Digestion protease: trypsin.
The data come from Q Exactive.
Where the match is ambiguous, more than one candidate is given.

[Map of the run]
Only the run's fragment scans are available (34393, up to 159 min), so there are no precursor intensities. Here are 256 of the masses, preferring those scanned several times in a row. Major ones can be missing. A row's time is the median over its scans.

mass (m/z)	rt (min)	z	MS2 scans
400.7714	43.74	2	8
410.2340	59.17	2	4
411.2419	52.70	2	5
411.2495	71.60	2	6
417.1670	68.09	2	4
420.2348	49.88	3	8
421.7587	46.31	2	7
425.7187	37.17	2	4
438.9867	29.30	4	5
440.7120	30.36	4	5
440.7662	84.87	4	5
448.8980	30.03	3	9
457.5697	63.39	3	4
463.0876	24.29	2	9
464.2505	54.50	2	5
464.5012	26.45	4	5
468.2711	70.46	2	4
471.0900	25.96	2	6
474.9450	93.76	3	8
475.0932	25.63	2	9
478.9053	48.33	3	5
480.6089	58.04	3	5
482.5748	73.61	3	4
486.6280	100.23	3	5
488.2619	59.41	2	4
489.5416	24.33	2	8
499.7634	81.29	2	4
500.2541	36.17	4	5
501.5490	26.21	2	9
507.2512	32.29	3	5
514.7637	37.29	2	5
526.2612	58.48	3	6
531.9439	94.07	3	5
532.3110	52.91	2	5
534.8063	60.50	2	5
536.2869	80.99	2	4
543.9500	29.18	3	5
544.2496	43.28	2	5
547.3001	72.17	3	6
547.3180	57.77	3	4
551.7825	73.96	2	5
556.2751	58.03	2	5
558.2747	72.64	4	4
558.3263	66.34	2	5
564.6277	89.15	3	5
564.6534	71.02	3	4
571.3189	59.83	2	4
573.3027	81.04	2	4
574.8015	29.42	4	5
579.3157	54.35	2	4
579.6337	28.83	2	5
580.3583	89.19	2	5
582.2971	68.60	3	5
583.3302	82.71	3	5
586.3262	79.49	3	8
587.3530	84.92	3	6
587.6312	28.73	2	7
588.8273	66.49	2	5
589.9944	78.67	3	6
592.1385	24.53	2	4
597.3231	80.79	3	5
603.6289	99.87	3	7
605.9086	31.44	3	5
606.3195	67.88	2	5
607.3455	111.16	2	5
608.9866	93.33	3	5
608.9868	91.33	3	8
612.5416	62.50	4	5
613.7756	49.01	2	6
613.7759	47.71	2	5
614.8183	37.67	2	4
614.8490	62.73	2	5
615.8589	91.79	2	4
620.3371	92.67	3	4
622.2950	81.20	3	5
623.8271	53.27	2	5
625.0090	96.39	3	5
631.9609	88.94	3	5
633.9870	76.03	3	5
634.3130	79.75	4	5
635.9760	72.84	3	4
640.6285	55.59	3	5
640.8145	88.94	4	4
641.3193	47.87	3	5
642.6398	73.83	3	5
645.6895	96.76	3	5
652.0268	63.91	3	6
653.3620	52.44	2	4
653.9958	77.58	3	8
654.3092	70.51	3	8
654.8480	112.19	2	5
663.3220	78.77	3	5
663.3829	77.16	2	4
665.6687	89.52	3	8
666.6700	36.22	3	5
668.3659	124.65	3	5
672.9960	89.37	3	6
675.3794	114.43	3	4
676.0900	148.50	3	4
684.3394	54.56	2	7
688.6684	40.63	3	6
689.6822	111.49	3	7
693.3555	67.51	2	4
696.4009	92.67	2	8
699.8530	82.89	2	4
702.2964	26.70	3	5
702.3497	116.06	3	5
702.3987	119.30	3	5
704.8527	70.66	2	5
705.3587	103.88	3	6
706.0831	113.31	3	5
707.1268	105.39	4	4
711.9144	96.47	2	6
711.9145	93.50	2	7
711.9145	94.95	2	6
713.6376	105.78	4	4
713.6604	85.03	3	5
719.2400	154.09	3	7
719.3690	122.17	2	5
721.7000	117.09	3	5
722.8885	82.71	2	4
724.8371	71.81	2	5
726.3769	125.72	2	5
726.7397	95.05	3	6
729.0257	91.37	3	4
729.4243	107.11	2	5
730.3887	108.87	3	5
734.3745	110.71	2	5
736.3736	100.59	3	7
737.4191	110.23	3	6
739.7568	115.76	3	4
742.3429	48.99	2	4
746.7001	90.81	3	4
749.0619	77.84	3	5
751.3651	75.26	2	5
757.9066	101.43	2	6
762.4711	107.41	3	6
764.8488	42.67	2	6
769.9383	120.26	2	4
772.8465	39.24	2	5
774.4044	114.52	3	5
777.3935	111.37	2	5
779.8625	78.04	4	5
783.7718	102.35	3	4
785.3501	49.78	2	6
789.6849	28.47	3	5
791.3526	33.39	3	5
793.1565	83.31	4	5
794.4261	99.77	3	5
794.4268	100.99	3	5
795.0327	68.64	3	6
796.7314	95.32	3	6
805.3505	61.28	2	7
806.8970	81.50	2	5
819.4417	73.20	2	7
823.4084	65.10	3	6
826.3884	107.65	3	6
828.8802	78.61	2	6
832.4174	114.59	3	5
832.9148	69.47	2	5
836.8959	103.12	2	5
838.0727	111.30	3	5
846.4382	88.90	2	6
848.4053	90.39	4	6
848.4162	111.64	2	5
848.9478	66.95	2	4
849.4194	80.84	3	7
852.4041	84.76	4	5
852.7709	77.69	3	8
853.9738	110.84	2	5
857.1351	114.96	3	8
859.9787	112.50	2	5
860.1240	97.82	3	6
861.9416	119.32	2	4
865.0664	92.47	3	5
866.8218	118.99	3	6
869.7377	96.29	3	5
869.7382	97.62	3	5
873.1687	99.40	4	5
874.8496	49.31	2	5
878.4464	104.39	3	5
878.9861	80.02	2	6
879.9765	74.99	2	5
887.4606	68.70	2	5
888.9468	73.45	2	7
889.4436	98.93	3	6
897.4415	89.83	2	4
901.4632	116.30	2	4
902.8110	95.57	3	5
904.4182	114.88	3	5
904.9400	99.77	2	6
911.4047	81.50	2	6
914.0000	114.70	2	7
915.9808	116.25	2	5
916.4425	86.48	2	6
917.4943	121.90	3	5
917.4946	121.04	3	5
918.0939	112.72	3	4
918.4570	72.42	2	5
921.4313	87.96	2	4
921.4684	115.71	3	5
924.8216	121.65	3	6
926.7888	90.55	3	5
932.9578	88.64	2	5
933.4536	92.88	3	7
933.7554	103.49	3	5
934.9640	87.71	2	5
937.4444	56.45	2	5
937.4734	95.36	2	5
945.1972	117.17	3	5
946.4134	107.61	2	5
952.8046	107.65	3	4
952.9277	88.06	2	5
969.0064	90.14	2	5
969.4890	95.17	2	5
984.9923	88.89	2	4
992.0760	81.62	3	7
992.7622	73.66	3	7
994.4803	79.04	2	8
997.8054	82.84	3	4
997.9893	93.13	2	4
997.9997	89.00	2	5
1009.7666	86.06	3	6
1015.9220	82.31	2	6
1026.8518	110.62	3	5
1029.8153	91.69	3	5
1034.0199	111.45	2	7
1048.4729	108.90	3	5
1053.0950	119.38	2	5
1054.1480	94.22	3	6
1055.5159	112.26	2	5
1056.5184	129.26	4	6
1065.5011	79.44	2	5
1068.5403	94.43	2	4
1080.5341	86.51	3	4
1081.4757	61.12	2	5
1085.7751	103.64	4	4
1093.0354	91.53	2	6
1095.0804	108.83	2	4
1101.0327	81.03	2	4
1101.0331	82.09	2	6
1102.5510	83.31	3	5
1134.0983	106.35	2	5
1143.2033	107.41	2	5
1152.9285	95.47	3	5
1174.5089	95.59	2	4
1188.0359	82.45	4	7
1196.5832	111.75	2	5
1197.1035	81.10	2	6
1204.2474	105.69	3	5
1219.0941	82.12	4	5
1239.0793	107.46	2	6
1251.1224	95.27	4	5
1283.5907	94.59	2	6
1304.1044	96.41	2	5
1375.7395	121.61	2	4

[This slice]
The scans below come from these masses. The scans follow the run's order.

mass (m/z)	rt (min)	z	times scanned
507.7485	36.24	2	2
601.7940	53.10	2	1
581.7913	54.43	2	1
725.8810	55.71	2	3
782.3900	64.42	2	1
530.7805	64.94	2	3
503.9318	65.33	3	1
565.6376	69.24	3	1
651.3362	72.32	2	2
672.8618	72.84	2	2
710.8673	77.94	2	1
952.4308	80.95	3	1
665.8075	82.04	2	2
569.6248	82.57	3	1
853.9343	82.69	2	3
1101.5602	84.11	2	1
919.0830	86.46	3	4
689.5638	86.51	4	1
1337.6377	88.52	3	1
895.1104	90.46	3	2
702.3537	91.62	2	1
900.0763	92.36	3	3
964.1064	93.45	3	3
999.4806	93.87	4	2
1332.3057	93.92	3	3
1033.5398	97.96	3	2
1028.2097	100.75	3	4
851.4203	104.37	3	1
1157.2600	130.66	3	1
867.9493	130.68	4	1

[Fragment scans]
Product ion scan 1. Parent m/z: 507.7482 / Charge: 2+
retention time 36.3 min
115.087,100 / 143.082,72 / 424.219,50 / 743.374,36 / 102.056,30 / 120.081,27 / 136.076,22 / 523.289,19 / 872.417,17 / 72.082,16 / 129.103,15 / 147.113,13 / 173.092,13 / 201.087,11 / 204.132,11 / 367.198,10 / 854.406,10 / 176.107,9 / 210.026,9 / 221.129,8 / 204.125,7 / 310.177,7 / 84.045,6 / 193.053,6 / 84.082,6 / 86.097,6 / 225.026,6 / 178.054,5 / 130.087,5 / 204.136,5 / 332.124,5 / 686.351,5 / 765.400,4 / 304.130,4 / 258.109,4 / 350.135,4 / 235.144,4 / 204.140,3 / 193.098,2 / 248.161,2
Assigned peaks: -
Peptide call: unknown

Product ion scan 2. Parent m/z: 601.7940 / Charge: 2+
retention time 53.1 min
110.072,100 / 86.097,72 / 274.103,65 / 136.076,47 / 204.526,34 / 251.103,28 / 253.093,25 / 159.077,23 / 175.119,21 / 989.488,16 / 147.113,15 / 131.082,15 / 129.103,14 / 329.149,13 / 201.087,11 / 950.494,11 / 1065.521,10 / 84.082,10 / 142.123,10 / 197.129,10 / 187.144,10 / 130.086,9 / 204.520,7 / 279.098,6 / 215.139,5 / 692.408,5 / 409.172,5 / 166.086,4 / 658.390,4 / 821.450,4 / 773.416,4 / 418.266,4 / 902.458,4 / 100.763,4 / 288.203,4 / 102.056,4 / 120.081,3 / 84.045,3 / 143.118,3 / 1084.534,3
Assigned peaks: 175.119 [y(1) +R], 288.203 [y(2) +I], 692.408 [y(6)], 821.450 [y(7) +E], 950.494 [y(8) +E], 1065.521 [y(9) +D], 253.093 [b(2) +HD], 84.045 [immonium E-H2O], 86.097 [immonium L/I], 102.056 [immonium E], 110.072 [immonium H], 120.081 [immonium F]
Peptide call: HDEESFIGIR
ID confidence: secure
Also possible: -

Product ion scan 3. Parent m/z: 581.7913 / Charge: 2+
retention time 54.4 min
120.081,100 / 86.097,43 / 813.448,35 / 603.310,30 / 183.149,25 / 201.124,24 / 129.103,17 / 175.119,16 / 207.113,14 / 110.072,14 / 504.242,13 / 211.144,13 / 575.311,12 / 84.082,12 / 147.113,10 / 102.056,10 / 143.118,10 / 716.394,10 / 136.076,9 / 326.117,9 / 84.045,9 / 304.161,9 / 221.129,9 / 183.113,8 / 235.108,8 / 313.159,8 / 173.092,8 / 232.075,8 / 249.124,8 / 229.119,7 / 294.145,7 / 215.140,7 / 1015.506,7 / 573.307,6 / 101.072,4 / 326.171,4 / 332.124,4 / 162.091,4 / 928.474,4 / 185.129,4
Assigned peaks: 175.119 [y(1) +R], 304.161 [y(2) +E], 504.242 [y(4) +AE], 603.310 [y(5) +V], 716.394 [y(6) +I], 813.448 [y(7) +P], 928.474 [y(8) +D], 1015.506 [y(9) +S], 235.108 [b(2) +FS], 332.124 [b(3)-H2O], 207.113 [a(2)], 183.149 [int. PI-CO], 211.144 [int. PI], 326.171 [int. DPI], 84.045 [immonium E-H2O], 86.097 [immonium L/I], 102.056 [immonium E], 120.081 [immonium F]
Peptide call: FSDPIVAEER
ID confidence: secure
Also possible: -

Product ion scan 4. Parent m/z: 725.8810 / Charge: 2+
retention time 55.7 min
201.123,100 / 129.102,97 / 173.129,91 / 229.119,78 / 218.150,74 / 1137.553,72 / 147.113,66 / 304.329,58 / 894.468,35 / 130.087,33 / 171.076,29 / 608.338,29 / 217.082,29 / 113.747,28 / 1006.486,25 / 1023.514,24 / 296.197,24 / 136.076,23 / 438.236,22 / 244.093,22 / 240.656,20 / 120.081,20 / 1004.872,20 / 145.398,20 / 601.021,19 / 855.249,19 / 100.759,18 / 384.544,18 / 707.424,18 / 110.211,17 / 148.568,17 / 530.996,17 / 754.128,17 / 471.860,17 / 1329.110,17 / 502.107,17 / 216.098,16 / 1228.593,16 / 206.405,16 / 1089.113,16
Assigned peaks: 147.113 [y(1) +K], 218.150 [y(2) +A], 438.236 [y(4) +GY], 608.338 [y(6) +GI], 894.468 [y(9) +TNA], 1023.514 [y(10) +E], 1137.553 [y(11) +N], 201.123 [b(2) +LS], 129.102 [y(1)-H2O], 130.087 [y(1)-NH3], 1006.486 [y(10)-NH3], 296.197 [b(3)-H2O], 173.129 [a(2)], 216.098 [int. TN], 244.093 [int. NE], 136.076 [immonium Y]
Peptide call: LSINETNAGIGYAK
ID confidence: secure
Also possible: -

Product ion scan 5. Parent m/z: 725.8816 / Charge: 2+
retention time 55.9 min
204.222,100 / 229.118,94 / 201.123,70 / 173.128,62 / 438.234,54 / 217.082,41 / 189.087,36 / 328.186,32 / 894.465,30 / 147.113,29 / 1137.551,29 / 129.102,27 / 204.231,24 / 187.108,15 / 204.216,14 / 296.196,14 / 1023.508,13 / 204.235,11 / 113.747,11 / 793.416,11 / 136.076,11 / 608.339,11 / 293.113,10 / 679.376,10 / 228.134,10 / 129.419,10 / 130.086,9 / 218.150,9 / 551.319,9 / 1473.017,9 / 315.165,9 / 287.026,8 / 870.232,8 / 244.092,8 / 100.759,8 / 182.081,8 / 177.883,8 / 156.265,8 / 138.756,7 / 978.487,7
Same precursor as scan 4 and at about the same time. The peaks in common include that scan's b(2), y(1), y(2), y(4), y(6), y(9), y(10) and y(11).
Assigned peaks: 147.113 [y(1) +K], 218.150 [y(2) +A], 438.234 [y(4) +GY], 551.319 [y(5) +I], 608.339 [y(6) +G], 679.376 [y(7) +A], 793.416 [y(8) +N], 894.465 [y(9) +T], 1023.508 [y(10) +E], 1137.551 [y(11) +N], 201.123 [b(2) +LS], 129.102 [y(1)-H2O], 130.086 [y(1)-NH3], 296.196 [b(3)-H2O], 173.128 [a(2)], 228.134 [int. IN], 244.092 [int. NE], 315.165 [int. SIN], 136.076 [immonium Y]
Peptide call: LSINETNAGIGYAK
ID confidence: secure
Also possible: -

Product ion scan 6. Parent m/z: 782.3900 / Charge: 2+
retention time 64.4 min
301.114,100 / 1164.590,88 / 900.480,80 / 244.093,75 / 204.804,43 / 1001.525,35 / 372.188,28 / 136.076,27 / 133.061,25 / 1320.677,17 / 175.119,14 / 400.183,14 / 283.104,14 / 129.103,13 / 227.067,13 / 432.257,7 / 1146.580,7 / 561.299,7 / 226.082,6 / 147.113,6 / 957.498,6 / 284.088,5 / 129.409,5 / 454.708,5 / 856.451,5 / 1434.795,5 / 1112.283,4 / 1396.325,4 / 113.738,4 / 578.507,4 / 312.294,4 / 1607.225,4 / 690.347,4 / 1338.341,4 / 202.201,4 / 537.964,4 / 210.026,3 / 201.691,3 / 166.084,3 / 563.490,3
Assigned peaks: 175.119 [y(1) +R], 432.257 [y(4) +GSL], 561.299 [y(5) +E], 690.347 [y(6) +E], 900.480 [y(8) +PL], 1001.525 [y(9) +T], 1164.590 [y(10) +Y], 1320.677 [y(12) +GV], 244.093 [b(2) +DQ], 301.114 [b(3) +G], 400.183 [b(4) +V], 1146.580 [y(10)-H2O], 226.082 [b(2)-H2O], 227.067 [b(2)-NH3], 283.104 [b(3)-H2O], 284.088 [b(3)-NH3], 372.188 [a(4)], 136.076 [immonium Y]
Peptide call: DQGVYTPLEEGSLR
ID confidence: secure
Also possible: -

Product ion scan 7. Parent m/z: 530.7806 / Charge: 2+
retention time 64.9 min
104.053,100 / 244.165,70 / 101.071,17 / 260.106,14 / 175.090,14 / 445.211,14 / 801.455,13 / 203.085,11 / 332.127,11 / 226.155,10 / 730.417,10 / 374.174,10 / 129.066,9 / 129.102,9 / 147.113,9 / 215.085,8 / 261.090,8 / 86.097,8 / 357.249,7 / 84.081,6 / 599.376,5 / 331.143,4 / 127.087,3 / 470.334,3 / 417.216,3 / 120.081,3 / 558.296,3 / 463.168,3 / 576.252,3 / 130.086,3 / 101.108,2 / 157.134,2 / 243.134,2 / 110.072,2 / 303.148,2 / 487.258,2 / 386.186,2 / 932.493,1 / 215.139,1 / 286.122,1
Assigned peaks: 147.113 [y(1) +K], 244.165 [y(2) +P], 357.249 [y(3) +I], 470.334 [y(4) +I], 599.376 [y(5) +E], 730.417 [y(6) +M], 801.455 [y(7) +A], 932.493 [y(8) +M], 129.066 [b(2) +GA], 260.106 [b(3) +M], 331.143 [b(4) +A], 129.102 [y(1)-H2O], 130.086 [y(1)-NH3], 226.155 [y(2)-H2O], 101.071 [a(2)], 303.148 [a(4)], 175.090 [int. AM-CO], 203.085 [int. AM], 215.139 [int. EI-CO], 243.134 [int. EI], 261.090 [int. ME], 332.127 [int. AME], 374.174 [int. MEI], 445.211 [int. AMEI], 463.168 [int. MAME], 487.258 [int. MEII], 84.081 [immonium K-NH3], 86.097 [immonium L/I], 101.108 [immonium K], 104.053 [immonium M]
Peptide call: GAMAMEIIPK
ID confidence: secure
Also possible: -

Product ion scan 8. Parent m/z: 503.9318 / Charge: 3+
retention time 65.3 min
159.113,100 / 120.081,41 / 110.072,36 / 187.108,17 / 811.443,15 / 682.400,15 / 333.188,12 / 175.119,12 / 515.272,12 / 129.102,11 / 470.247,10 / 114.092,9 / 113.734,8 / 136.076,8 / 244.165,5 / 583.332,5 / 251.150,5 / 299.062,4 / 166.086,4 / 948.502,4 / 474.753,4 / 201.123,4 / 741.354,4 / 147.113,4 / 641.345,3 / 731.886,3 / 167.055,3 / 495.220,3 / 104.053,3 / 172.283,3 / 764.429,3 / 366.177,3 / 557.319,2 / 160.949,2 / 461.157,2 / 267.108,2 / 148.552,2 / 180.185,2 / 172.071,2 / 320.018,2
Assigned peaks: 175.119 [y(1) +R], 333.188 [y(3) +SA], 470.247 [y(4) +H], 583.332 [y(5) +I], 682.400 [y(6) +V], 811.443 [y(7) +E], 948.502 [y(8) +H], 474.753 [y(8) 2+], 187.108 [b(2) +SV], 159.113 [a(2)], 251.150 [int. LH], 267.108 [int. HE], 366.177 [int. DLH], 495.220 [int. DLHE], 110.072 [immonium H], 120.081 [immonium F]
Peptide call: SVFDLHEVIHSAR
ID confidence: secure
Also possible: -

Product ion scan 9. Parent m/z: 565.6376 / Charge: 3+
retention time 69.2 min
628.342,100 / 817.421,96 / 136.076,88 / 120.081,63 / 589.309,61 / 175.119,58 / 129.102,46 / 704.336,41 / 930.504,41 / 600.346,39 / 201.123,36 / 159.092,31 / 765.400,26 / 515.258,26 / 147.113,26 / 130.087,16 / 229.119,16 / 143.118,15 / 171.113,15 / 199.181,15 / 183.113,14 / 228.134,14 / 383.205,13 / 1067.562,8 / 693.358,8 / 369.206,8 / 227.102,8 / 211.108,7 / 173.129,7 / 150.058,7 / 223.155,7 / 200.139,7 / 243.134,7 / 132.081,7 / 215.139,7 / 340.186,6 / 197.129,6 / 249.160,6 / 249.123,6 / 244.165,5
Assigned peaks: 175.119 [y(1) +R], 589.309 [y(4) +WVE], 704.336 [y(5) +D], 817.421 [y(6) +I], 930.504 [y(7) +I], 1067.562 [y(8) +H], 515.258 [b(4)], 628.342 [b(5) +L], 765.400 [b(6) +H], 383.205 [b(6) 2+], 600.346 [a(5)], 201.123 [int. ID-CO], 229.119 [int. ID], 159.092 [immonium W]
Peptide call: RTEQLHIIDWVER
ID confidence: secure
Also possible: -

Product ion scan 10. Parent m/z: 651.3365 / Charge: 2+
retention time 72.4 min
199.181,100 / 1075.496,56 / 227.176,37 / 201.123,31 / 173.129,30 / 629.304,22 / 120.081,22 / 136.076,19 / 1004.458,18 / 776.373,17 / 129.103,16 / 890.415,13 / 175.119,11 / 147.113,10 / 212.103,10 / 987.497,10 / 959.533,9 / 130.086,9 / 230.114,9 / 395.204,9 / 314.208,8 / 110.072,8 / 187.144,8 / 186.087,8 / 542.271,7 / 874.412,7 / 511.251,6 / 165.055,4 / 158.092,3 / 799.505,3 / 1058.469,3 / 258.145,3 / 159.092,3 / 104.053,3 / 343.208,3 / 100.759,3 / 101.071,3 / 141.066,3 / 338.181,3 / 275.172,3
Assigned peaks: 175.119 [y(1) +R], 338.181 [y(2) +Y], 395.204 [y(3) +G], 542.271 [y(4) +F], 629.304 [y(5) +S], 776.373 [y(6) +F], 890.415 [y(7) +N], 1004.458 [y(8) +N], 1075.496 [y(9) +A], 227.176 [b(2) +LI], 158.092 [y(1)-NH3], 1058.469 [y(9)-NH3], 199.181 [a(2)], 186.087 [int. AN], 120.081 [immonium F], 136.076 [immonium Y]
Peptide call: LIANNFSFGYR
ID confidence: secure
Also possible: -

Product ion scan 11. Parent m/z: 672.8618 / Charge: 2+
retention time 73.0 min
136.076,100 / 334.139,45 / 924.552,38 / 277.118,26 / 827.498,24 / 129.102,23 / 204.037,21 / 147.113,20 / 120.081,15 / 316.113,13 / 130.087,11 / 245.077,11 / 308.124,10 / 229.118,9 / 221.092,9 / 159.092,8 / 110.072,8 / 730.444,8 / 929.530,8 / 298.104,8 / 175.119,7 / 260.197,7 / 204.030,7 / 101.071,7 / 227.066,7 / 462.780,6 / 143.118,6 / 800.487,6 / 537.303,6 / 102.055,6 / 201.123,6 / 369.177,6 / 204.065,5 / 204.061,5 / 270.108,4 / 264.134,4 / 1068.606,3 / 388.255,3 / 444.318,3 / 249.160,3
Assigned peaks: 147.113 [y(1) +K], 260.197 [y(2) +L], 444.318 [y(4) +AI], 800.487 [y(7) +NEI], 929.530 [y(8) +E], 245.077 [b(2) +ED], 316.113 [b(3) +A], 129.102 [y(1)-H2O], 130.087 [y(1)-NH3], 227.066 [b(2)-H2O], 298.104 [b(3)-H2O], 102.055 [a(1)]
Peptide call: EDAVENEIAILK with an M+1 precursor
ID confidence: secure
Also possible: -

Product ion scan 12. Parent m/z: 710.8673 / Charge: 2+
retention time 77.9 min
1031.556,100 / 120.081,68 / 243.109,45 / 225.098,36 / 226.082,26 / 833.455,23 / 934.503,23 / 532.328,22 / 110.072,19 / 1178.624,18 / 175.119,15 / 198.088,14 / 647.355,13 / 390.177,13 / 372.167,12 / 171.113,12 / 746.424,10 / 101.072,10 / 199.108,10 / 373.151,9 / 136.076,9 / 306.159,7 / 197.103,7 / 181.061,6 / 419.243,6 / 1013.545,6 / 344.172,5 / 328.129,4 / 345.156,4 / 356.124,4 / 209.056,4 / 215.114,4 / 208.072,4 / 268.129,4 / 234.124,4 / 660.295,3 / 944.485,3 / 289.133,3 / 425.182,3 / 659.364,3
Assigned peaks: 175.119 [y(1) +R], 306.159 [y(2) +M], 419.243 [y(3) +I], 532.328 [y(4) +L], 647.355 [y(5) +D], 746.424 [y(6) +V], 833.455 [y(7) +S], 934.503 [y(8) +T], 1031.556 [y(9) +P], 1178.624 [y(10) +F], 243.109 [b(2) +QN], 390.177 [b(3) +F], 289.133 [y(2)-NH3], 1013.545 [y(9)-H2O], 225.098 [b(2)-H2O], 226.082 [b(2)-NH3], 372.167 [b(3)-H2O], 373.151 [b(3)-NH3], 101.072 [a(1)], 215.114 [a(2)], 171.113 [int. PT-CO], 199.108 [int. PT], 120.081 [immonium F]
Peptide call: QNFPTSVDLIMR
ID confidence: secure
Also possible: -

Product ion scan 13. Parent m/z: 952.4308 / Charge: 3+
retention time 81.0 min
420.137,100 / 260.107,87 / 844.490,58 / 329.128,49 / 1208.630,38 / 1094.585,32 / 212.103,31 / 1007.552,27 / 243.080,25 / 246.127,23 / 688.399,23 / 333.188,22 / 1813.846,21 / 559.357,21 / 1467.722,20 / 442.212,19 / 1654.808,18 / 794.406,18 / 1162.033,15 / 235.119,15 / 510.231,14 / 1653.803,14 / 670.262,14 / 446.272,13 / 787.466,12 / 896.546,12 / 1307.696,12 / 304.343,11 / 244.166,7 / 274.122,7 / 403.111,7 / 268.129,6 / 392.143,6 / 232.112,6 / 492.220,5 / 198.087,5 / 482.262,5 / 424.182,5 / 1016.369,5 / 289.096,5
Assigned peaks: 333.188 [y(3) +GTR], 446.272 [y(4) +L], 559.357 [y(5) +L], 688.399 [y(6) +E], 787.466 [y(7) +V], 844.490 [y(8) +G], 1007.552 [y(9) +Y], 1094.585 [y(10) +S], 1208.630 [y(11) +N], 1307.696 [y(12) +V], 1467.722 [y(13) +C[Carbamidomethyl]], 1653.803 [y(14) +W], 1813.846 [y(15) +C[Carbamidomethyl]], 1162.033 [y(20) 2+], 260.107 [b(2) +MQ], 420.137 [b(3) +C[Carbamidomethyl]], 243.080 [b(2)-NH3], 403.111 [b(3)-NH3], 232.112 [a(2)], 392.143 [a(3)], 246.127 [int. C[Carbamidomethyl]L-CO], 274.122 [int. C[Carbamidomethyl]L], 289.096 [int. QC[Carbamidomethyl]], 510.231 [int. PSTSH], 670.262 [int. PSTSHC[Carbamidomethyl]], 1654.808 [y(14) isotope]
Peptide call: MQC[Carbamidomethyl]LPSTSHC[Carbamidomethyl]WC[Carbamidomethyl]VNSYGVELLGTR
ID confidence: secure
Also possible: -

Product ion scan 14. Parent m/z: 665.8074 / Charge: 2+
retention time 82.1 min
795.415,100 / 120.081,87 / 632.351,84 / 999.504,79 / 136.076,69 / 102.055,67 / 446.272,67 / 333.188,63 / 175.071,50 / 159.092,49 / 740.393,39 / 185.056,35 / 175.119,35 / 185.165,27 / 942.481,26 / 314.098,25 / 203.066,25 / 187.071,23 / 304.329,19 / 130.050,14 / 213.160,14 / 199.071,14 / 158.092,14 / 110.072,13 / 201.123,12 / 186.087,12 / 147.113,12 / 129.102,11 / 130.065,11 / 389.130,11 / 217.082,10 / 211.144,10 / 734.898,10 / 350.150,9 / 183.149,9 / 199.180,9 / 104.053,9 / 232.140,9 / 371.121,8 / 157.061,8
Assigned peaks: 175.119 [y(1) +R], 232.140 [y(2) +G], 333.188 [y(3) +T], 446.272 [y(4) +I], 632.351 [y(5) +W], 795.415 [y(6) +Y], 942.481 [y(7) +F], 999.504 [y(8) +G], 203.066 [b(2) +DS], 389.130 [b(4) +EG], 158.092 [y(1)-NH3], 185.056 [b(2)-H2O], 314.098 [b(3)-H2O], 371.121 [b(4)-H2O], 175.071 [a(2)], 187.071 [int. EG], 199.071 [int. SE-H2O], 217.082 [int. SE], 350.150 [int. YW], 102.055 [immonium E], 120.081 [immonium F], 136.076 [immonium Y], 159.092 [immonium W]
Peptide call: DSEGFYWITGR
ID confidence: secure
Also possible: -

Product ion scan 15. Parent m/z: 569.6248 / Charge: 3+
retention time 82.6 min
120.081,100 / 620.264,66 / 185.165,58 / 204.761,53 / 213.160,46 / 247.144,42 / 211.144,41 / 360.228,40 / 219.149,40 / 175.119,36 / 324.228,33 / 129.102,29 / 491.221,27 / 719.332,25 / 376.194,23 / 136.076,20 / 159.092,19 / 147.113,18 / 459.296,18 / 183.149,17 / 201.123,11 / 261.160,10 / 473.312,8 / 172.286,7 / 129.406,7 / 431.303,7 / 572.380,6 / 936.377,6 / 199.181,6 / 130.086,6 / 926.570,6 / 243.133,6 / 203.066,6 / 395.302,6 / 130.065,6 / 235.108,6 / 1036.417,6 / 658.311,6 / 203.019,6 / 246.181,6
Assigned peaks: 175.119 [y(1) +R], 376.194 [y(3) +NS], 491.221 [y(4) +D], 620.264 [y(5) +E], 719.332 [y(6) +V], 1036.417 [y(9) +DSD], 213.160 [b(2) +VL], 360.228 [b(3) +F], 459.296 [b(4) +V], 572.380 [b(5) +L], 185.165 [a(2)], 431.303 [a(4)], 203.066 [int. DS], 219.149 [int. FV-CO], 247.144 [int. FV], 261.160 [int. LF], 473.312 [int. LFVL], 120.081 [immonium F]
Peptide call: VLFVLVDSDVEDNSR
ID confidence: secure
Also possible: -

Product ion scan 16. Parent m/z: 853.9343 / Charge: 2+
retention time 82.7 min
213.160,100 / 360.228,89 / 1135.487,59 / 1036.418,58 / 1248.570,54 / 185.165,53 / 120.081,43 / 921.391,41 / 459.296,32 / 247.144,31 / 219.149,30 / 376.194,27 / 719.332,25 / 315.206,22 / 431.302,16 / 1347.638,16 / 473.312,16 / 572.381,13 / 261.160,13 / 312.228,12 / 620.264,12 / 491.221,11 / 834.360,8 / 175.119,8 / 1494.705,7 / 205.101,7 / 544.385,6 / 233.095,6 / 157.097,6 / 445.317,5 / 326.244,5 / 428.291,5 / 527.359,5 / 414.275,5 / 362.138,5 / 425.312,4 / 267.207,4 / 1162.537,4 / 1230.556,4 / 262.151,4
Same neutral mass as scan 15, in a different charge state and at about the same time. Shared peaks include that scan's b(4), b(5), y(1), y(3), y(4), y(5), y(6) and y(9).
Assigned peaks: 175.119 [y(1) +R], 262.151 [y(2) +S], 376.194 [y(3) +N], 491.221 [y(4) +D], 620.264 [y(5) +E], 719.332 [y(6) +V], 834.360 [y(7) +D], 921.391 [y(8) +S], 1036.418 [y(9) +D], 1135.487 [y(10) +V], 1248.570 [y(11) +L], 1347.638 [y(12) +V], 1494.705 [y(13) +F], 213.160 [b(2) +VL], 360.228 [b(3) +F], 459.296 [b(4) +V], 572.381 [b(5) +L], 1230.556 [y(11)-H2O], 185.165 [a(2)], 431.302 [a(4)], 544.385 [a(5)], 219.149 [int. FV-CO], 247.144 [int. FV], 261.160 [int. LF], 312.228 [int. VLV], 473.312 [int. LFVL], 120.081 [immonium F]
Peptide call: VLFVLVDSDVEDNSR
ID confidence: secure
Also possible: -

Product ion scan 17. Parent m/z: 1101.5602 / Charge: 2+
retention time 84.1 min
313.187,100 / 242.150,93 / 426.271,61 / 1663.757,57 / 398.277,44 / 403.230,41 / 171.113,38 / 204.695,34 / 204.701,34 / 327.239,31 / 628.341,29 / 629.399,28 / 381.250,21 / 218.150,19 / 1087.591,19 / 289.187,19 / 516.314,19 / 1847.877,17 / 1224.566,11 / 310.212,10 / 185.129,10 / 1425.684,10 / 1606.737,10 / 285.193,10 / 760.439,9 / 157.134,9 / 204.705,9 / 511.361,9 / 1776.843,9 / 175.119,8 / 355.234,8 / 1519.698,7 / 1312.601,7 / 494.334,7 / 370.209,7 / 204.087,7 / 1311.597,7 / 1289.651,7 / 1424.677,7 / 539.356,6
Assigned peaks: 218.150 [y(2) +AK], 289.187 [y(3) +A], 403.230 [y(4) +N], 516.314 [y(5) +L], 629.399 [y(6) +L], 760.439 [y(7) +M], 1087.591 [y(10) +AQQ], 1289.651 [y(12) +SD], 1519.698 [y(14) +DD], 1606.737 [y(15) +S], 1663.757 [y(16) +G], 1776.843 [y(17) +L], 1847.877 [y(18) +A], 171.113 [b(2) +LG], 242.150 [b(3) +A], 355.234 [b(4) +I], 426.271 [b(5) +A], 539.356 [b(6) +L], 1424.677 [b(15)-H2O], 327.239 [a(4)], 398.277 [a(5)], 511.361 [a(6)], 157.134 [int. AI-CO], 185.129 [int. AI], 313.187 [int. GAIA], 370.209 [int. LNAA], 1425.684 [b(15)-H2O isotope]
Peptide call: LGAIALGSDDSDAQQMLLNAAK
ID confidence: secure
Also possible: -

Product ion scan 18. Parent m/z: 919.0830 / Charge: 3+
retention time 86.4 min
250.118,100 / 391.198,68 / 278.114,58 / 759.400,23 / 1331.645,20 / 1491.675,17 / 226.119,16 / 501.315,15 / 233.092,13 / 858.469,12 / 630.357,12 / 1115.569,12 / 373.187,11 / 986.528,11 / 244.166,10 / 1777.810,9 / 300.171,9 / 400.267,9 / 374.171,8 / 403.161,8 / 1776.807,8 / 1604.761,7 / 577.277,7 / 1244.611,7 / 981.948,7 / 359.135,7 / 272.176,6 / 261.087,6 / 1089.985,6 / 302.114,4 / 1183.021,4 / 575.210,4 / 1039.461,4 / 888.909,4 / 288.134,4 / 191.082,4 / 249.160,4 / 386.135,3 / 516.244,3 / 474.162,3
Assigned peaks: 244.166 [y(2) +PK], 400.267 [y(3) +R], 501.315 [y(4) +T], 630.357 [y(5) +E], 759.400 [y(6) +E], 858.469 [y(7) +V], 986.528 [y(8) +Q], 1115.569 [y(9) +E], 1244.611 [y(10) +E], 1331.645 [y(11) +S], 1491.675 [y(12) +C[Carbamidomethyl]], 1604.761 [y(13) +L], 1776.807 [y(15) +GD], 888.909 [y(15) 2+], 981.948 [y(16) 2+ +W], 1039.461 [y(17) 2+ +D], 1089.985 [y(18) 2+ +T], 1183.021 [y(19) 2+ +W], 278.114 [b(2) +NY], 391.198 [b(3) +L], 577.277 [b(4) +W], 261.087 [b(2)-NH3], 373.187 [b(3)-H2O], 374.171 [b(3)-NH3], 250.118 [a(2)], 272.176 [int. LW-CO], 288.134 [int. WT], 300.171 [int. LW], 302.114 [int. DW], 359.135 [int. DWG], 403.161 [int. WTD], 474.162 [int. DWGD], 516.244 [int. LWTD], 1777.810 [y(15) isotope]
Peptide call: NYLWTDWGDLC[Carbamidomethyl]SEEQVEETRPK
ID confidence: secure
Also possible: -

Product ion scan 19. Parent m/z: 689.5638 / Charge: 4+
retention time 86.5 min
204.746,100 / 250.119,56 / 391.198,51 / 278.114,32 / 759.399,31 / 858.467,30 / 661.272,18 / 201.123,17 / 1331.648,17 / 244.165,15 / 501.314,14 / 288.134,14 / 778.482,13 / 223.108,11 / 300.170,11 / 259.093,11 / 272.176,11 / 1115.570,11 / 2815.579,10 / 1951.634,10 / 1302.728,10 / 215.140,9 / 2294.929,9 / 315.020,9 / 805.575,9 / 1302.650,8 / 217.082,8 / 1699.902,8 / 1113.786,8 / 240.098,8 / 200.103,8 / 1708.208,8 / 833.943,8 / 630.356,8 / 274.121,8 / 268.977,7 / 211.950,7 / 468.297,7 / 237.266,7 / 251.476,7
Same neutral mass as scan 18, in a different charge state and at about the same time. Recurring here: that scan's b(3), y(2), y(4), y(5), y(6), y(7), y(9) and y(11).
Assigned peaks: 244.165 [y(2) +PK], 501.314 [y(4) +TR], 630.356 [y(5) +E], 759.399 [y(6) +E], 858.467 [y(7) +V], 1115.570 [y(9) +EQ], 1331.648 [y(11) +SE], 278.114 [b(2) +NY], 391.198 [b(3) +L], 250.119 [a(2)], 217.082 [int. TD], 259.093 [int. EE], 272.176 [int. LW-CO], 274.121 [int. LC[Carbamidomethyl]], 288.134 [int. WT], 300.170 [int. LW]
Peptide call: NYLWTDWGDLC[Carbamidomethyl]SEEQVEETRPK
ID confidence: probable
Also possible: -

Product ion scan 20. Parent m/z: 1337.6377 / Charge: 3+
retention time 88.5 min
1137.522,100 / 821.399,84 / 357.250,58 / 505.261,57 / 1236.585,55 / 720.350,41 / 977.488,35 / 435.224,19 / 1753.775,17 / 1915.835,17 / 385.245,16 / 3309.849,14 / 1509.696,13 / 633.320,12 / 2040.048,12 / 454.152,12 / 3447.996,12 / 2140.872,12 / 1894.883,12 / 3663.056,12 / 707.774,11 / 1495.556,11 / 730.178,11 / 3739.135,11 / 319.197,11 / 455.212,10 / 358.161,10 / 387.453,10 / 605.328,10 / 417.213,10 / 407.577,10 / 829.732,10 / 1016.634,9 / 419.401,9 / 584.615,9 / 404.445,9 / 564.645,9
Assigned peaks: 319.197 [y(3) +TAK], 505.261 [y(5) +GE], 633.320 [y(6) +Q], 720.350 [y(7) +S], 821.399 [y(8) +T], 977.488 [y(10) +GV], 1137.522 [y(11) +C[Carbamidomethyl]], 1236.585 [y(12) +V], 1915.835 [y(18)], 385.245 [b(4)], 605.328 [b(6) +YG], 357.250 [a(4)], 358.161 [int. IDE], 435.224 [int. SAIY], 455.212 [int. PIDE]
Peptide call: LSAIYGGTYM[Oxidation]LDKPIDEIVYDESGQVC[Carbamidomethyl]GVTSQGETAK
ID confidence: probable
Also possible: -

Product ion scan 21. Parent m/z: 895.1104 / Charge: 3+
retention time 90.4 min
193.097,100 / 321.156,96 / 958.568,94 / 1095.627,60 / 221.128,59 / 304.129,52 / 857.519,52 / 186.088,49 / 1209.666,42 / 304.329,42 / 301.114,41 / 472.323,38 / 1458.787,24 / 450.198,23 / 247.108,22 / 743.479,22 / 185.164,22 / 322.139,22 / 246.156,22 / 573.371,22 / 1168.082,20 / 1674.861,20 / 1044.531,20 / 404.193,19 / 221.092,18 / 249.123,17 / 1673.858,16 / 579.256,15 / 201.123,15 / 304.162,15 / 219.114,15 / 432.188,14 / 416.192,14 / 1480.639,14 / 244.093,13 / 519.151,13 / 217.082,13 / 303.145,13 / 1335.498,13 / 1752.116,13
Assigned peaks: 246.156 [y(2) +AR], 472.323 [y(4) +LI], 573.371 [y(5) +T], 743.479 [y(7) +GL], 857.519 [y(8) +N], 958.568 [y(9) +T], 1095.627 [y(10) +H], 1209.666 [y(11) +N], 1673.858 [y(15)], 1168.082 [y(21) 2+], 186.088 [b(3) +GAG], 450.198 [b(5) +YT], 432.188 [b(5)-H2O], 579.256 [b(6)-H2O], 193.097 [int. GY-CO], 201.123 [int. IS], 217.082 [int. SE], 221.092 [int. GY], 221.128 [int. TF-CO], 244.093 [int. QD], 249.123 [int. TF], 301.114 [int. GQD], 304.129 [int. GYT-H2O], 322.139 [int. GYT], 1674.861 [y(15) isotope]
Peptide call: GAGYTFGQDISETFNHTNGLTLIAR
ID confidence: secure
Also possible: -

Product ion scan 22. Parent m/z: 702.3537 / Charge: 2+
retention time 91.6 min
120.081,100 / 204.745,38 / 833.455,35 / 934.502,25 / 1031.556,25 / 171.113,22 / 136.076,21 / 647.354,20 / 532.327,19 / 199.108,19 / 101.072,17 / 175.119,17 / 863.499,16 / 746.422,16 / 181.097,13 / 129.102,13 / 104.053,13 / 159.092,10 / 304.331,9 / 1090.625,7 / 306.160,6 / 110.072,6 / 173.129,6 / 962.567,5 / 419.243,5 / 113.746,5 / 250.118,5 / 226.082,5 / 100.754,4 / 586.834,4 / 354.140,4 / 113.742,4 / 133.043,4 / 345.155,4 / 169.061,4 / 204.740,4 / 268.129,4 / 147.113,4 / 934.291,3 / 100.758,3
Compared with scan 12, the neutral mass is about 17.03 Da lighter. Shared peaks include that scan's y(2), y(3), y(4), y(5), y(6), y(7), y(8) and y(9). Shifted by that mass: scan 12's b(2) to 226.082.
Assigned peaks: 175.119 [y(1) +R], 306.160 [y(2) +M], 419.243 [y(3) +I], 532.327 [y(4) +L], 647.354 [y(5) +D], 746.422 [y(6) +V], 833.455 [y(7) +S], 934.502 [y(8) +T], 1031.556 [y(9) +P], 226.082 [b(2) +[Gln->pyro-Glu]-QN], 345.155 [a(3)], 171.113 [int. PT-CO], 181.097 [int. PT-H2O], 199.108 [int. PT], 101.072 [immonium Q], 104.053 [immonium M], 120.081 [immonium F]
Peptide call: [Gln->pyro-Glu]-QNFPTSVDLIMR
ID confidence: secure
Also possible: -

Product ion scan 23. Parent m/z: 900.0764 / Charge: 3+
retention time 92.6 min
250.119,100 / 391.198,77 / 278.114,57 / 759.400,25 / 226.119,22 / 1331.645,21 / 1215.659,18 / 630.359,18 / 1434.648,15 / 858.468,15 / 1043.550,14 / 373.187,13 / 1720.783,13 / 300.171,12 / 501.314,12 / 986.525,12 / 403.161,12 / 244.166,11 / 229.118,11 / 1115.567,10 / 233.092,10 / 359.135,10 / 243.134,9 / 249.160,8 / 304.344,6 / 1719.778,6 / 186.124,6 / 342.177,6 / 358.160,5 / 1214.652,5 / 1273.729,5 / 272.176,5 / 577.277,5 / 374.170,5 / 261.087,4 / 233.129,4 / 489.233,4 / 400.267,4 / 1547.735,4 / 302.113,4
Relative to scan 19, the neutral mass is about 57.02 Da lighter. Recurring here: scan 19's b(3), y(2), y(4), y(5), y(6), y(7), y(9) and y(11).
Assigned peaks: 244.166 [y(2) +PK], 400.267 [y(3) +R], 501.314 [y(4) +T], 630.359 [y(5) +E], 759.400 [y(6) +E], 858.468 [y(7) +V], 986.525 [y(8) +Q], 1115.567 [y(9) +E], 1331.645 [y(11) +SE], 1434.648 [y(12) +C], 1547.735 [y(13) +L], 1719.778 [y(15) +GD], 278.114 [b(2) +NY], 391.198 [b(3) +L], 577.277 [b(4) +W], 261.087 [b(2)-NH3], 373.187 [b(3)-H2O], 374.170 [b(3)-NH3], 250.119 [a(2)], 229.118 [int. DL], 272.176 [int. LW-CO], 300.171 [int. LW], 302.113 [int. DW], 358.160 [int. VEE], 359.135 [int. DWG], 403.161 [int. WTD]
Peptide call: NYLWTDWGDLCSEEQVEETRPK
ID confidence: secure
Also possible: -

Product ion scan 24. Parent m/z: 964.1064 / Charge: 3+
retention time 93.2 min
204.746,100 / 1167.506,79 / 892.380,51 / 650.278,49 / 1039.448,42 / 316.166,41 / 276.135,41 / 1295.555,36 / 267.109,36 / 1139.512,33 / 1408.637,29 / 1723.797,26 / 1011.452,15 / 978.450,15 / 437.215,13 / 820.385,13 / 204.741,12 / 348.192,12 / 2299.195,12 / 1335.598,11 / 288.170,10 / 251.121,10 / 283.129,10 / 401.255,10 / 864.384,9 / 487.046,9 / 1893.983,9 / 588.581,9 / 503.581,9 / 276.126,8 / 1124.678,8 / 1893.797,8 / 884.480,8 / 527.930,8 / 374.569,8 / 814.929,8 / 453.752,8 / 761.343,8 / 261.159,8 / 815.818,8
Assigned peaks: 283.129 [y(2) +TY], 650.278 [y(5) +HET], 820.385 [y(7) +GI], 978.450 [y(9) +SA], 1295.555 [y(12) +GME], 1408.637 [y(13) +L], 1723.797 [y(16) +PAF], 761.343 [b(6)], 892.380 [b(7) +M], 1039.448 [b(8) +F], 1167.506 [b(9) +Q], 1335.598 [b(11) +PA], 864.384 [a(7)], 1011.452 [a(8)], 1139.512 [a(9)], 261.159 [int. FL], 267.109 [int. HE], 276.135 [int. FQ], 316.166 [int. PAF], 437.215 [int. GIHE]
Peptide call: FRC[Carbamidomethyl]PEAMFQPAFLGMESAGIHETTY
ID confidence: probable
Also possible: -

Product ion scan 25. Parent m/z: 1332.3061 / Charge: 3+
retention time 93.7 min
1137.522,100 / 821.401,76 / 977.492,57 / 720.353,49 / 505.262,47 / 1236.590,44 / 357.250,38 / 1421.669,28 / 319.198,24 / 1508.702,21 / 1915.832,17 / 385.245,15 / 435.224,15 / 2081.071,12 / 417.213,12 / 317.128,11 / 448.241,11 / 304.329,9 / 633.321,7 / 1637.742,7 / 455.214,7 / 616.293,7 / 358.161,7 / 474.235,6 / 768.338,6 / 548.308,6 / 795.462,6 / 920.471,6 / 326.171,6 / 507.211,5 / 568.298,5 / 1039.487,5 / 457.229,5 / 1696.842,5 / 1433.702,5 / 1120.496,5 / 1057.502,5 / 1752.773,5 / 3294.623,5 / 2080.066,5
Relative to scan 20, this peptide measures about 15.99 Da lighter. The peaks in common include that scan's y(5), y(6), y(7), y(8), y(10), y(11), y(12) and y(18).
Assigned peaks: 319.198 [y(3) +TAK], 448.241 [y(4) +E], 505.262 [y(5) +G], 633.321 [y(6) +Q], 720.353 [y(7) +S], 821.401 [y(8) +T], 920.471 [y(9) +V], 977.492 [y(10) +G], 1137.522 [y(11) +C[Carbamidomethyl]], 1236.590 [y(12) +V], 1421.669 [y(14) +GQ], 1508.702 [y(15) +S], 1637.742 [y(16) +E], 1752.773 [y(17) +D], 1915.832 [y(18) +Y], 385.245 [b(4)], 548.308 [b(5) +Y], 1057.502 [b(10)], 2080.066 [b(19)], 616.293 [y(6)-NH3], 1120.496 [y(11)-NH3], 1039.487 [b(10)-H2O], 357.250 [a(4)], 317.128 [int. VC[Carbamidomethyl]G], 326.171 [int. PID], 358.161 [int. IDE], 435.224 [int. SAIY], 455.214 [int. PIDE], 457.229 [int. DEIV], 507.211 [int. VYDE], 568.298 [int. PIDEI]
Peptide call: LSAIYGGTYMLDKPIDEIVYDESGQVC[Carbamidomethyl]GVTSQGETAK
ID confidence: secure
Also possible: -

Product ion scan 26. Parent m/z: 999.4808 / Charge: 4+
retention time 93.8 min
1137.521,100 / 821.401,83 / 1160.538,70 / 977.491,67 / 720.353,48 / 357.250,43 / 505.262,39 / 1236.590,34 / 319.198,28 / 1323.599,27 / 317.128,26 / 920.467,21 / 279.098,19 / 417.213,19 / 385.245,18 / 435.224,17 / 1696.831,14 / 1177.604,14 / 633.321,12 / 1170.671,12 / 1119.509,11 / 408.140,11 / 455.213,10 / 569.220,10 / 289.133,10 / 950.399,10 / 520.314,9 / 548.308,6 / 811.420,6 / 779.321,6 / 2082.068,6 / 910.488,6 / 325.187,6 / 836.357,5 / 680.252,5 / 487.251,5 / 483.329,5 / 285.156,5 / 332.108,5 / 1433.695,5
The same neutral mass as scan 25, in a different charge state and at about the same time. The peaks in common include that scan's y(5), y(6), y(7), y(8), y(9), y(10), y(11) and y(12).
Assigned peaks: 319.198 [y(3) +TAK], 505.262 [y(5) +GE], 633.321 [y(6) +Q], 720.353 [y(7) +S], 821.401 [y(8) +T], 920.467 [y(9) +V], 977.491 [y(10) +G], 1137.521 [y(11) +C[Carbamidomethyl]], 1236.590 [y(12) +V], 385.245 [b(4)], 548.308 [b(5) +Y], 487.251 [y(5)-H2O], 1119.509 [y(11)-H2O], 357.250 [a(4)], 520.314 [a(5)], 279.098 [int. YD], 285.156 [int. GQV], 317.128 [int. VC[Carbamidomethyl]G], 332.108 [int. DES], 408.140 [int. YDE], 435.224 [int. SAIY], 455.213 [int. PIDE]
Peptide call: LSAIYGGTYMLDKPIDEIVYDESGQVC[Carbamidomethyl]GVTSQGETAK
ID confidence: probable
Also possible: -

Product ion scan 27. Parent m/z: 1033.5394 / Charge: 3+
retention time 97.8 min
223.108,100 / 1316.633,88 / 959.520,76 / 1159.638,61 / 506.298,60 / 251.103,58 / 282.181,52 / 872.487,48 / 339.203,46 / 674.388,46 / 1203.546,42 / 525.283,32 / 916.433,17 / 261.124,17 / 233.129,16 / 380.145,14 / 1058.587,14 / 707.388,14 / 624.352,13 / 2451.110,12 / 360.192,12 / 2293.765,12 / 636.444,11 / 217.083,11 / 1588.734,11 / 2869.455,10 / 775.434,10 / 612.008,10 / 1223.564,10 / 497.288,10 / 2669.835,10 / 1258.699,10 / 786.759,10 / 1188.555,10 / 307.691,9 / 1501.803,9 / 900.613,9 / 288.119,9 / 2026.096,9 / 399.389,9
Assigned peaks: 506.298 [y(4)], 674.388 [y(6) +PA], 775.434 [y(7) +T], 872.487 [y(8) +P], 959.520 [y(9) +S], 1058.587 [y(10) +V], 1159.638 [y(11) +T], 1258.699 [y(12) +V], 1501.803 [y(14) +GW], 916.433 [b(8)], 1203.546 [b(11) +SEA], 1316.633 [b(12) +I], 217.083 [int. SE], 233.129 [int. PY-CO], 261.124 [int. PY], 282.181 [int. AIP], 288.119 [int. SEA], 339.203 [int. PALG], 360.192 [int. PYV], 525.283 [int. PALGW], 624.352 [int. PALGWV]
Peptide call: M[Oxidation]FNHLSAVSEAIPALGWVTVSPTPAPYVK
ID confidence: favoured
Also possible: MFNH[Oxidation]LSAVSEAIPALGWVTVSPTPAPYVK [outside chance]

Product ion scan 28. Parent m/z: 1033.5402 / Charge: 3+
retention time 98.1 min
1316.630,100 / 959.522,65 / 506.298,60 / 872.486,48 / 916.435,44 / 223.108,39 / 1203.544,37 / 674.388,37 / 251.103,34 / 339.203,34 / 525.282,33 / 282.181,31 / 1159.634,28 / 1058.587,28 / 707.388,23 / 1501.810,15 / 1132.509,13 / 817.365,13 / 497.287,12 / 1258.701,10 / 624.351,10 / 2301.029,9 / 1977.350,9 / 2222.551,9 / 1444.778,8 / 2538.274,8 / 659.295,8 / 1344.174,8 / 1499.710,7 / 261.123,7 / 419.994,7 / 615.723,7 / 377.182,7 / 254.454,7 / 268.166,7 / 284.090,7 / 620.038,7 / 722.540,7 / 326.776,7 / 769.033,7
Assigned peaks: 506.298 [y(4)], 674.388 [y(6) +PA], 872.486 [y(8) +PT], 959.522 [y(9) +S], 1058.587 [y(10) +V], 1159.634 [y(11) +T], 1258.701 [y(12) +V], 1444.778 [y(13) +W], 1501.810 [y(14) +G], 659.295 [b(5)], 817.365 [b(7) +SA], 916.435 [b(8) +V], 1132.509 [b(10) +SE], 1203.544 [b(11) +A], 1316.630 [b(12) +I], 261.123 [int. PY], 282.181 [int. AIP], 339.203 [int. PALG], 525.282 [int. PALGW], 624.351 [int. PALGWV]
Peptide call: M[Oxidation]FNHLSAVSEAIPALGWVTVSPTPAPYVK
ID confidence: probable
Also possible: MFNH[Oxidation]LSAVSEAIPALGWVTVSPTPAPYVK [outside chance]

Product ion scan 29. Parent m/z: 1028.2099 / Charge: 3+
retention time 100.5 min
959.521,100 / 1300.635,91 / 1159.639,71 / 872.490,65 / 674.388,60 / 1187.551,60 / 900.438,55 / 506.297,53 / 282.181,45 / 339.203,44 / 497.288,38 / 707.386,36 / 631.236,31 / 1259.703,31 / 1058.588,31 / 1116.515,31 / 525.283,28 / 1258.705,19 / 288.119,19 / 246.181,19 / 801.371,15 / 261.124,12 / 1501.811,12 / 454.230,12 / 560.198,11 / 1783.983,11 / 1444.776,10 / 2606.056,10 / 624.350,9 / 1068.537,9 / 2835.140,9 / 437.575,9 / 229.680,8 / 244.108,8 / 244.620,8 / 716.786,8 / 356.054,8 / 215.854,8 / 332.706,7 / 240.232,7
Against scan 28, the neutral mass is about 15.99 Da lighter. Recurring here: scan 28's y(6), y(8), y(9), y(10), y(11), y(12), y(13) and y(14). Shifted by that mass: scan 28's b(7) to 801.371, b(8) to 900.438, b(10) to 1116.515, b(11) to 1187.551, b(12) to 1300.635.
Assigned peaks: 246.181 [y(2) +VK], 506.297 [y(4) +PY], 674.388 [y(6) +PA], 872.490 [y(8) +PT], 959.521 [y(9) +S], 1058.588 [y(10) +V], 1159.639 [y(11) +T], 1258.705 [y(12) +V], 1444.776 [y(13) +W], 1501.811 [y(14) +G], 801.371 [b(7)], 900.438 [b(8) +V], 1116.515 [b(10) +SE], 1187.551 [b(11) +A], 1300.635 [b(12) +I], 244.108 [int. GW], 261.124 [int. PY], 282.181 [int. AIP], 288.119 [int. SEA], 339.203 [int. PALG], 525.283 [int. PALGW], 624.350 [int. PALGWV]
Peptide call: MFNHLSAVSEAIPALGWVTVSPTPAPYVK
ID confidence: secure
Also possible: -

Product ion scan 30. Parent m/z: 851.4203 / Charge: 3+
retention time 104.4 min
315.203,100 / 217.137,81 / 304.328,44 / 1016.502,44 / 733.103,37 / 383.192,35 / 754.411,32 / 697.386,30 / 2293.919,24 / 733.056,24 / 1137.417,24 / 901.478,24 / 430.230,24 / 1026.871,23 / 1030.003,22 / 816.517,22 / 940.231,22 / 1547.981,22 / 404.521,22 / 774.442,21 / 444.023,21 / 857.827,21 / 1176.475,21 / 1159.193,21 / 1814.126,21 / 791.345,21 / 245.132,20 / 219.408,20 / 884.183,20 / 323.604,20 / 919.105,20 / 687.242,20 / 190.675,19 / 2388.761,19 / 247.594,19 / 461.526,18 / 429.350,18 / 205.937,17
Assigned peaks: 315.203 [y(3) +PAK], 430.230 [y(4) +D], 697.386 [y(7) +PGI], 754.411 [y(8) +G], 901.478 [y(9) +F], 1016.502 [y(10) +D], 245.132 [b(2) +ML], 791.345 [b(7)], 217.137 [a(2)], 383.192 [int. PGID]
Peptide call: MLEC[Carbamidomethyl]GSLPSLFTTVDFGPGIDPAK
ID confidence: probable
Also possible: -

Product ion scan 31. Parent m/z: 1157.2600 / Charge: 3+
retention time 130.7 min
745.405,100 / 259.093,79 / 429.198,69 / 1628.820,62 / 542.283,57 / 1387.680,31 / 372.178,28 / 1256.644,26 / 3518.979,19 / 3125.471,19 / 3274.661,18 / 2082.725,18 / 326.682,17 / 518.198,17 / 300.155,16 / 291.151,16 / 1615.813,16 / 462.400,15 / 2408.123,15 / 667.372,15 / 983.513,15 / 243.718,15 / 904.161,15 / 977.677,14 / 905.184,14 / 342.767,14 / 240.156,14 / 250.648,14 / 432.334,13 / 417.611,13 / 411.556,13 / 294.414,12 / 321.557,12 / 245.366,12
Assigned peaks: 745.405 [y(6)], 983.513 [y(8) +TH], 1256.644 [y(11) +TTA], 1387.680 [y(12) +M], 1628.820 [y(15) +GAL], 300.155 [b(3) +GIE], 429.198 [b(4) +E], 542.283 [b(5) +I], 259.093 [int. EE], 372.178 [int. IEE]
Peptide call: GIEEILDN[Deamidated]EGTTTGAIILGALMTTATHPLTC[Carbamidomethyl]VR
ID confidence: favoured
Also possible: GIEEILDNEGTTTGAIILGALMTTATHPLTC[Carbamidomethyl]VR with an M+1 precursor [outside chance]

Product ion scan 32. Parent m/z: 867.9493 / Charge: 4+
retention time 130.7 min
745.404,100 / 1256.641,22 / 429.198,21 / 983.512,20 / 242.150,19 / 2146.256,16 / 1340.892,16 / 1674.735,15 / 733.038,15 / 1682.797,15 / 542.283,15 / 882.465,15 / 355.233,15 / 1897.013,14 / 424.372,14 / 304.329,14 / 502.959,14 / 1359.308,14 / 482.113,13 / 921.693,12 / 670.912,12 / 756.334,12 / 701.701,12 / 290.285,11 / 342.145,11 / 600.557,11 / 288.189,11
Assigned peaks: 745.404 [y(6)], 882.465 [y(7) +H], 983.512 [y(8) +T], 1256.641 [y(11) +TTA], 429.198 [b(4)], 542.283 [b(5) +I], 242.150 [int. GAI], 355.233 [int. GAII]
Peptide call: GIEEILDNEGTTTGAIILGALMTTATHPLTC[Carbamidomethyl]VR
ID confidence: uncertain
Also possible: -

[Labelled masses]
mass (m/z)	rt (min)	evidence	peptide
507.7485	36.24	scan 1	unassigned
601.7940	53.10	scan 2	HDEESFIGIR
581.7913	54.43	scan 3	FSDPIVAEER
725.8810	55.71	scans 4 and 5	LSINETNAGIGYAK
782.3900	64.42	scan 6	DQGVYTPLEEGSLR
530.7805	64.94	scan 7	GAMAMEIIPK
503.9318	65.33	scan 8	SVFDLHEVIHSAR
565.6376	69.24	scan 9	RTEQLHIIDWVER
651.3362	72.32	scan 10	LIANNFSFGYR
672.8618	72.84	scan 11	EDAVENEIAILK with an M+1 precursor
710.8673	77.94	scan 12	QNFPTSVDLIMR
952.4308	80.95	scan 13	MQC[Carbamidomethyl]LPSTSHC[Carbamidomethyl]WC[Carbamidomethyl]VNSYGVELLGTR
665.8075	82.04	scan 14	DSEGFYWITGR
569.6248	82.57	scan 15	VLFVLVDSDVEDNSR
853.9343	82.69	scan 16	VLFVLVDSDVEDNSR
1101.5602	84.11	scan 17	LGAIALGSDDSDAQQMLLNAAK
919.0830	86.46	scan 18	NYLWTDWGDLC[Carbamidomethyl]SEEQVEETRPK
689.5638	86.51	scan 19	NYLWTDWGDLC[Carbamidomethyl]SEEQVEETRPK
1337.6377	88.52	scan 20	LSAIYGGTYM[Oxidation]LDKPIDEIVYDESGQVC[Carbamidomethyl]GVTSQGETAK
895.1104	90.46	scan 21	GAGYTFGQDISETFNHTNGLTLIAR
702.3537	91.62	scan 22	[Gln->pyro-Glu]-QNFPTSVDLIMR
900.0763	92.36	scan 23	NYLWTDWGDLCSEEQVEETRPK
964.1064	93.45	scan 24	FRC[Carbamidomethyl]PEAMFQPAFLGMESAGIHETTY
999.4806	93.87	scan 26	LSAIYGGTYMLDKPIDEIVYDESGQVC[Carbamidomethyl]GVTSQGETAK
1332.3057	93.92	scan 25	LSAIYGGTYMLDKPIDEIVYDESGQVC[Carbamidomethyl]GVTSQGETAK
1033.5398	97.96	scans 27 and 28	M[Oxidation]FNHLSAVSEAIPALGWVTVSPTPAPYVK (site uncertain)
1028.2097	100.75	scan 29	MFNHLSAVSEAIPALGWVTVSPTPAPYVK
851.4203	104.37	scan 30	MLEC[Carbamidomethyl]GSLPSLFTTVDFGPGIDPAK
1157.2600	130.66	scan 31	GIEEILDN[Deamidated]EGTTTGAIILGALMTTATHPLTC[Carbamidomethyl]VR (uncertain)
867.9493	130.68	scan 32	GIEEILDNEGTTTGAIILGALMTTATHPLTC[Carbamidomethyl]VR (uncertain)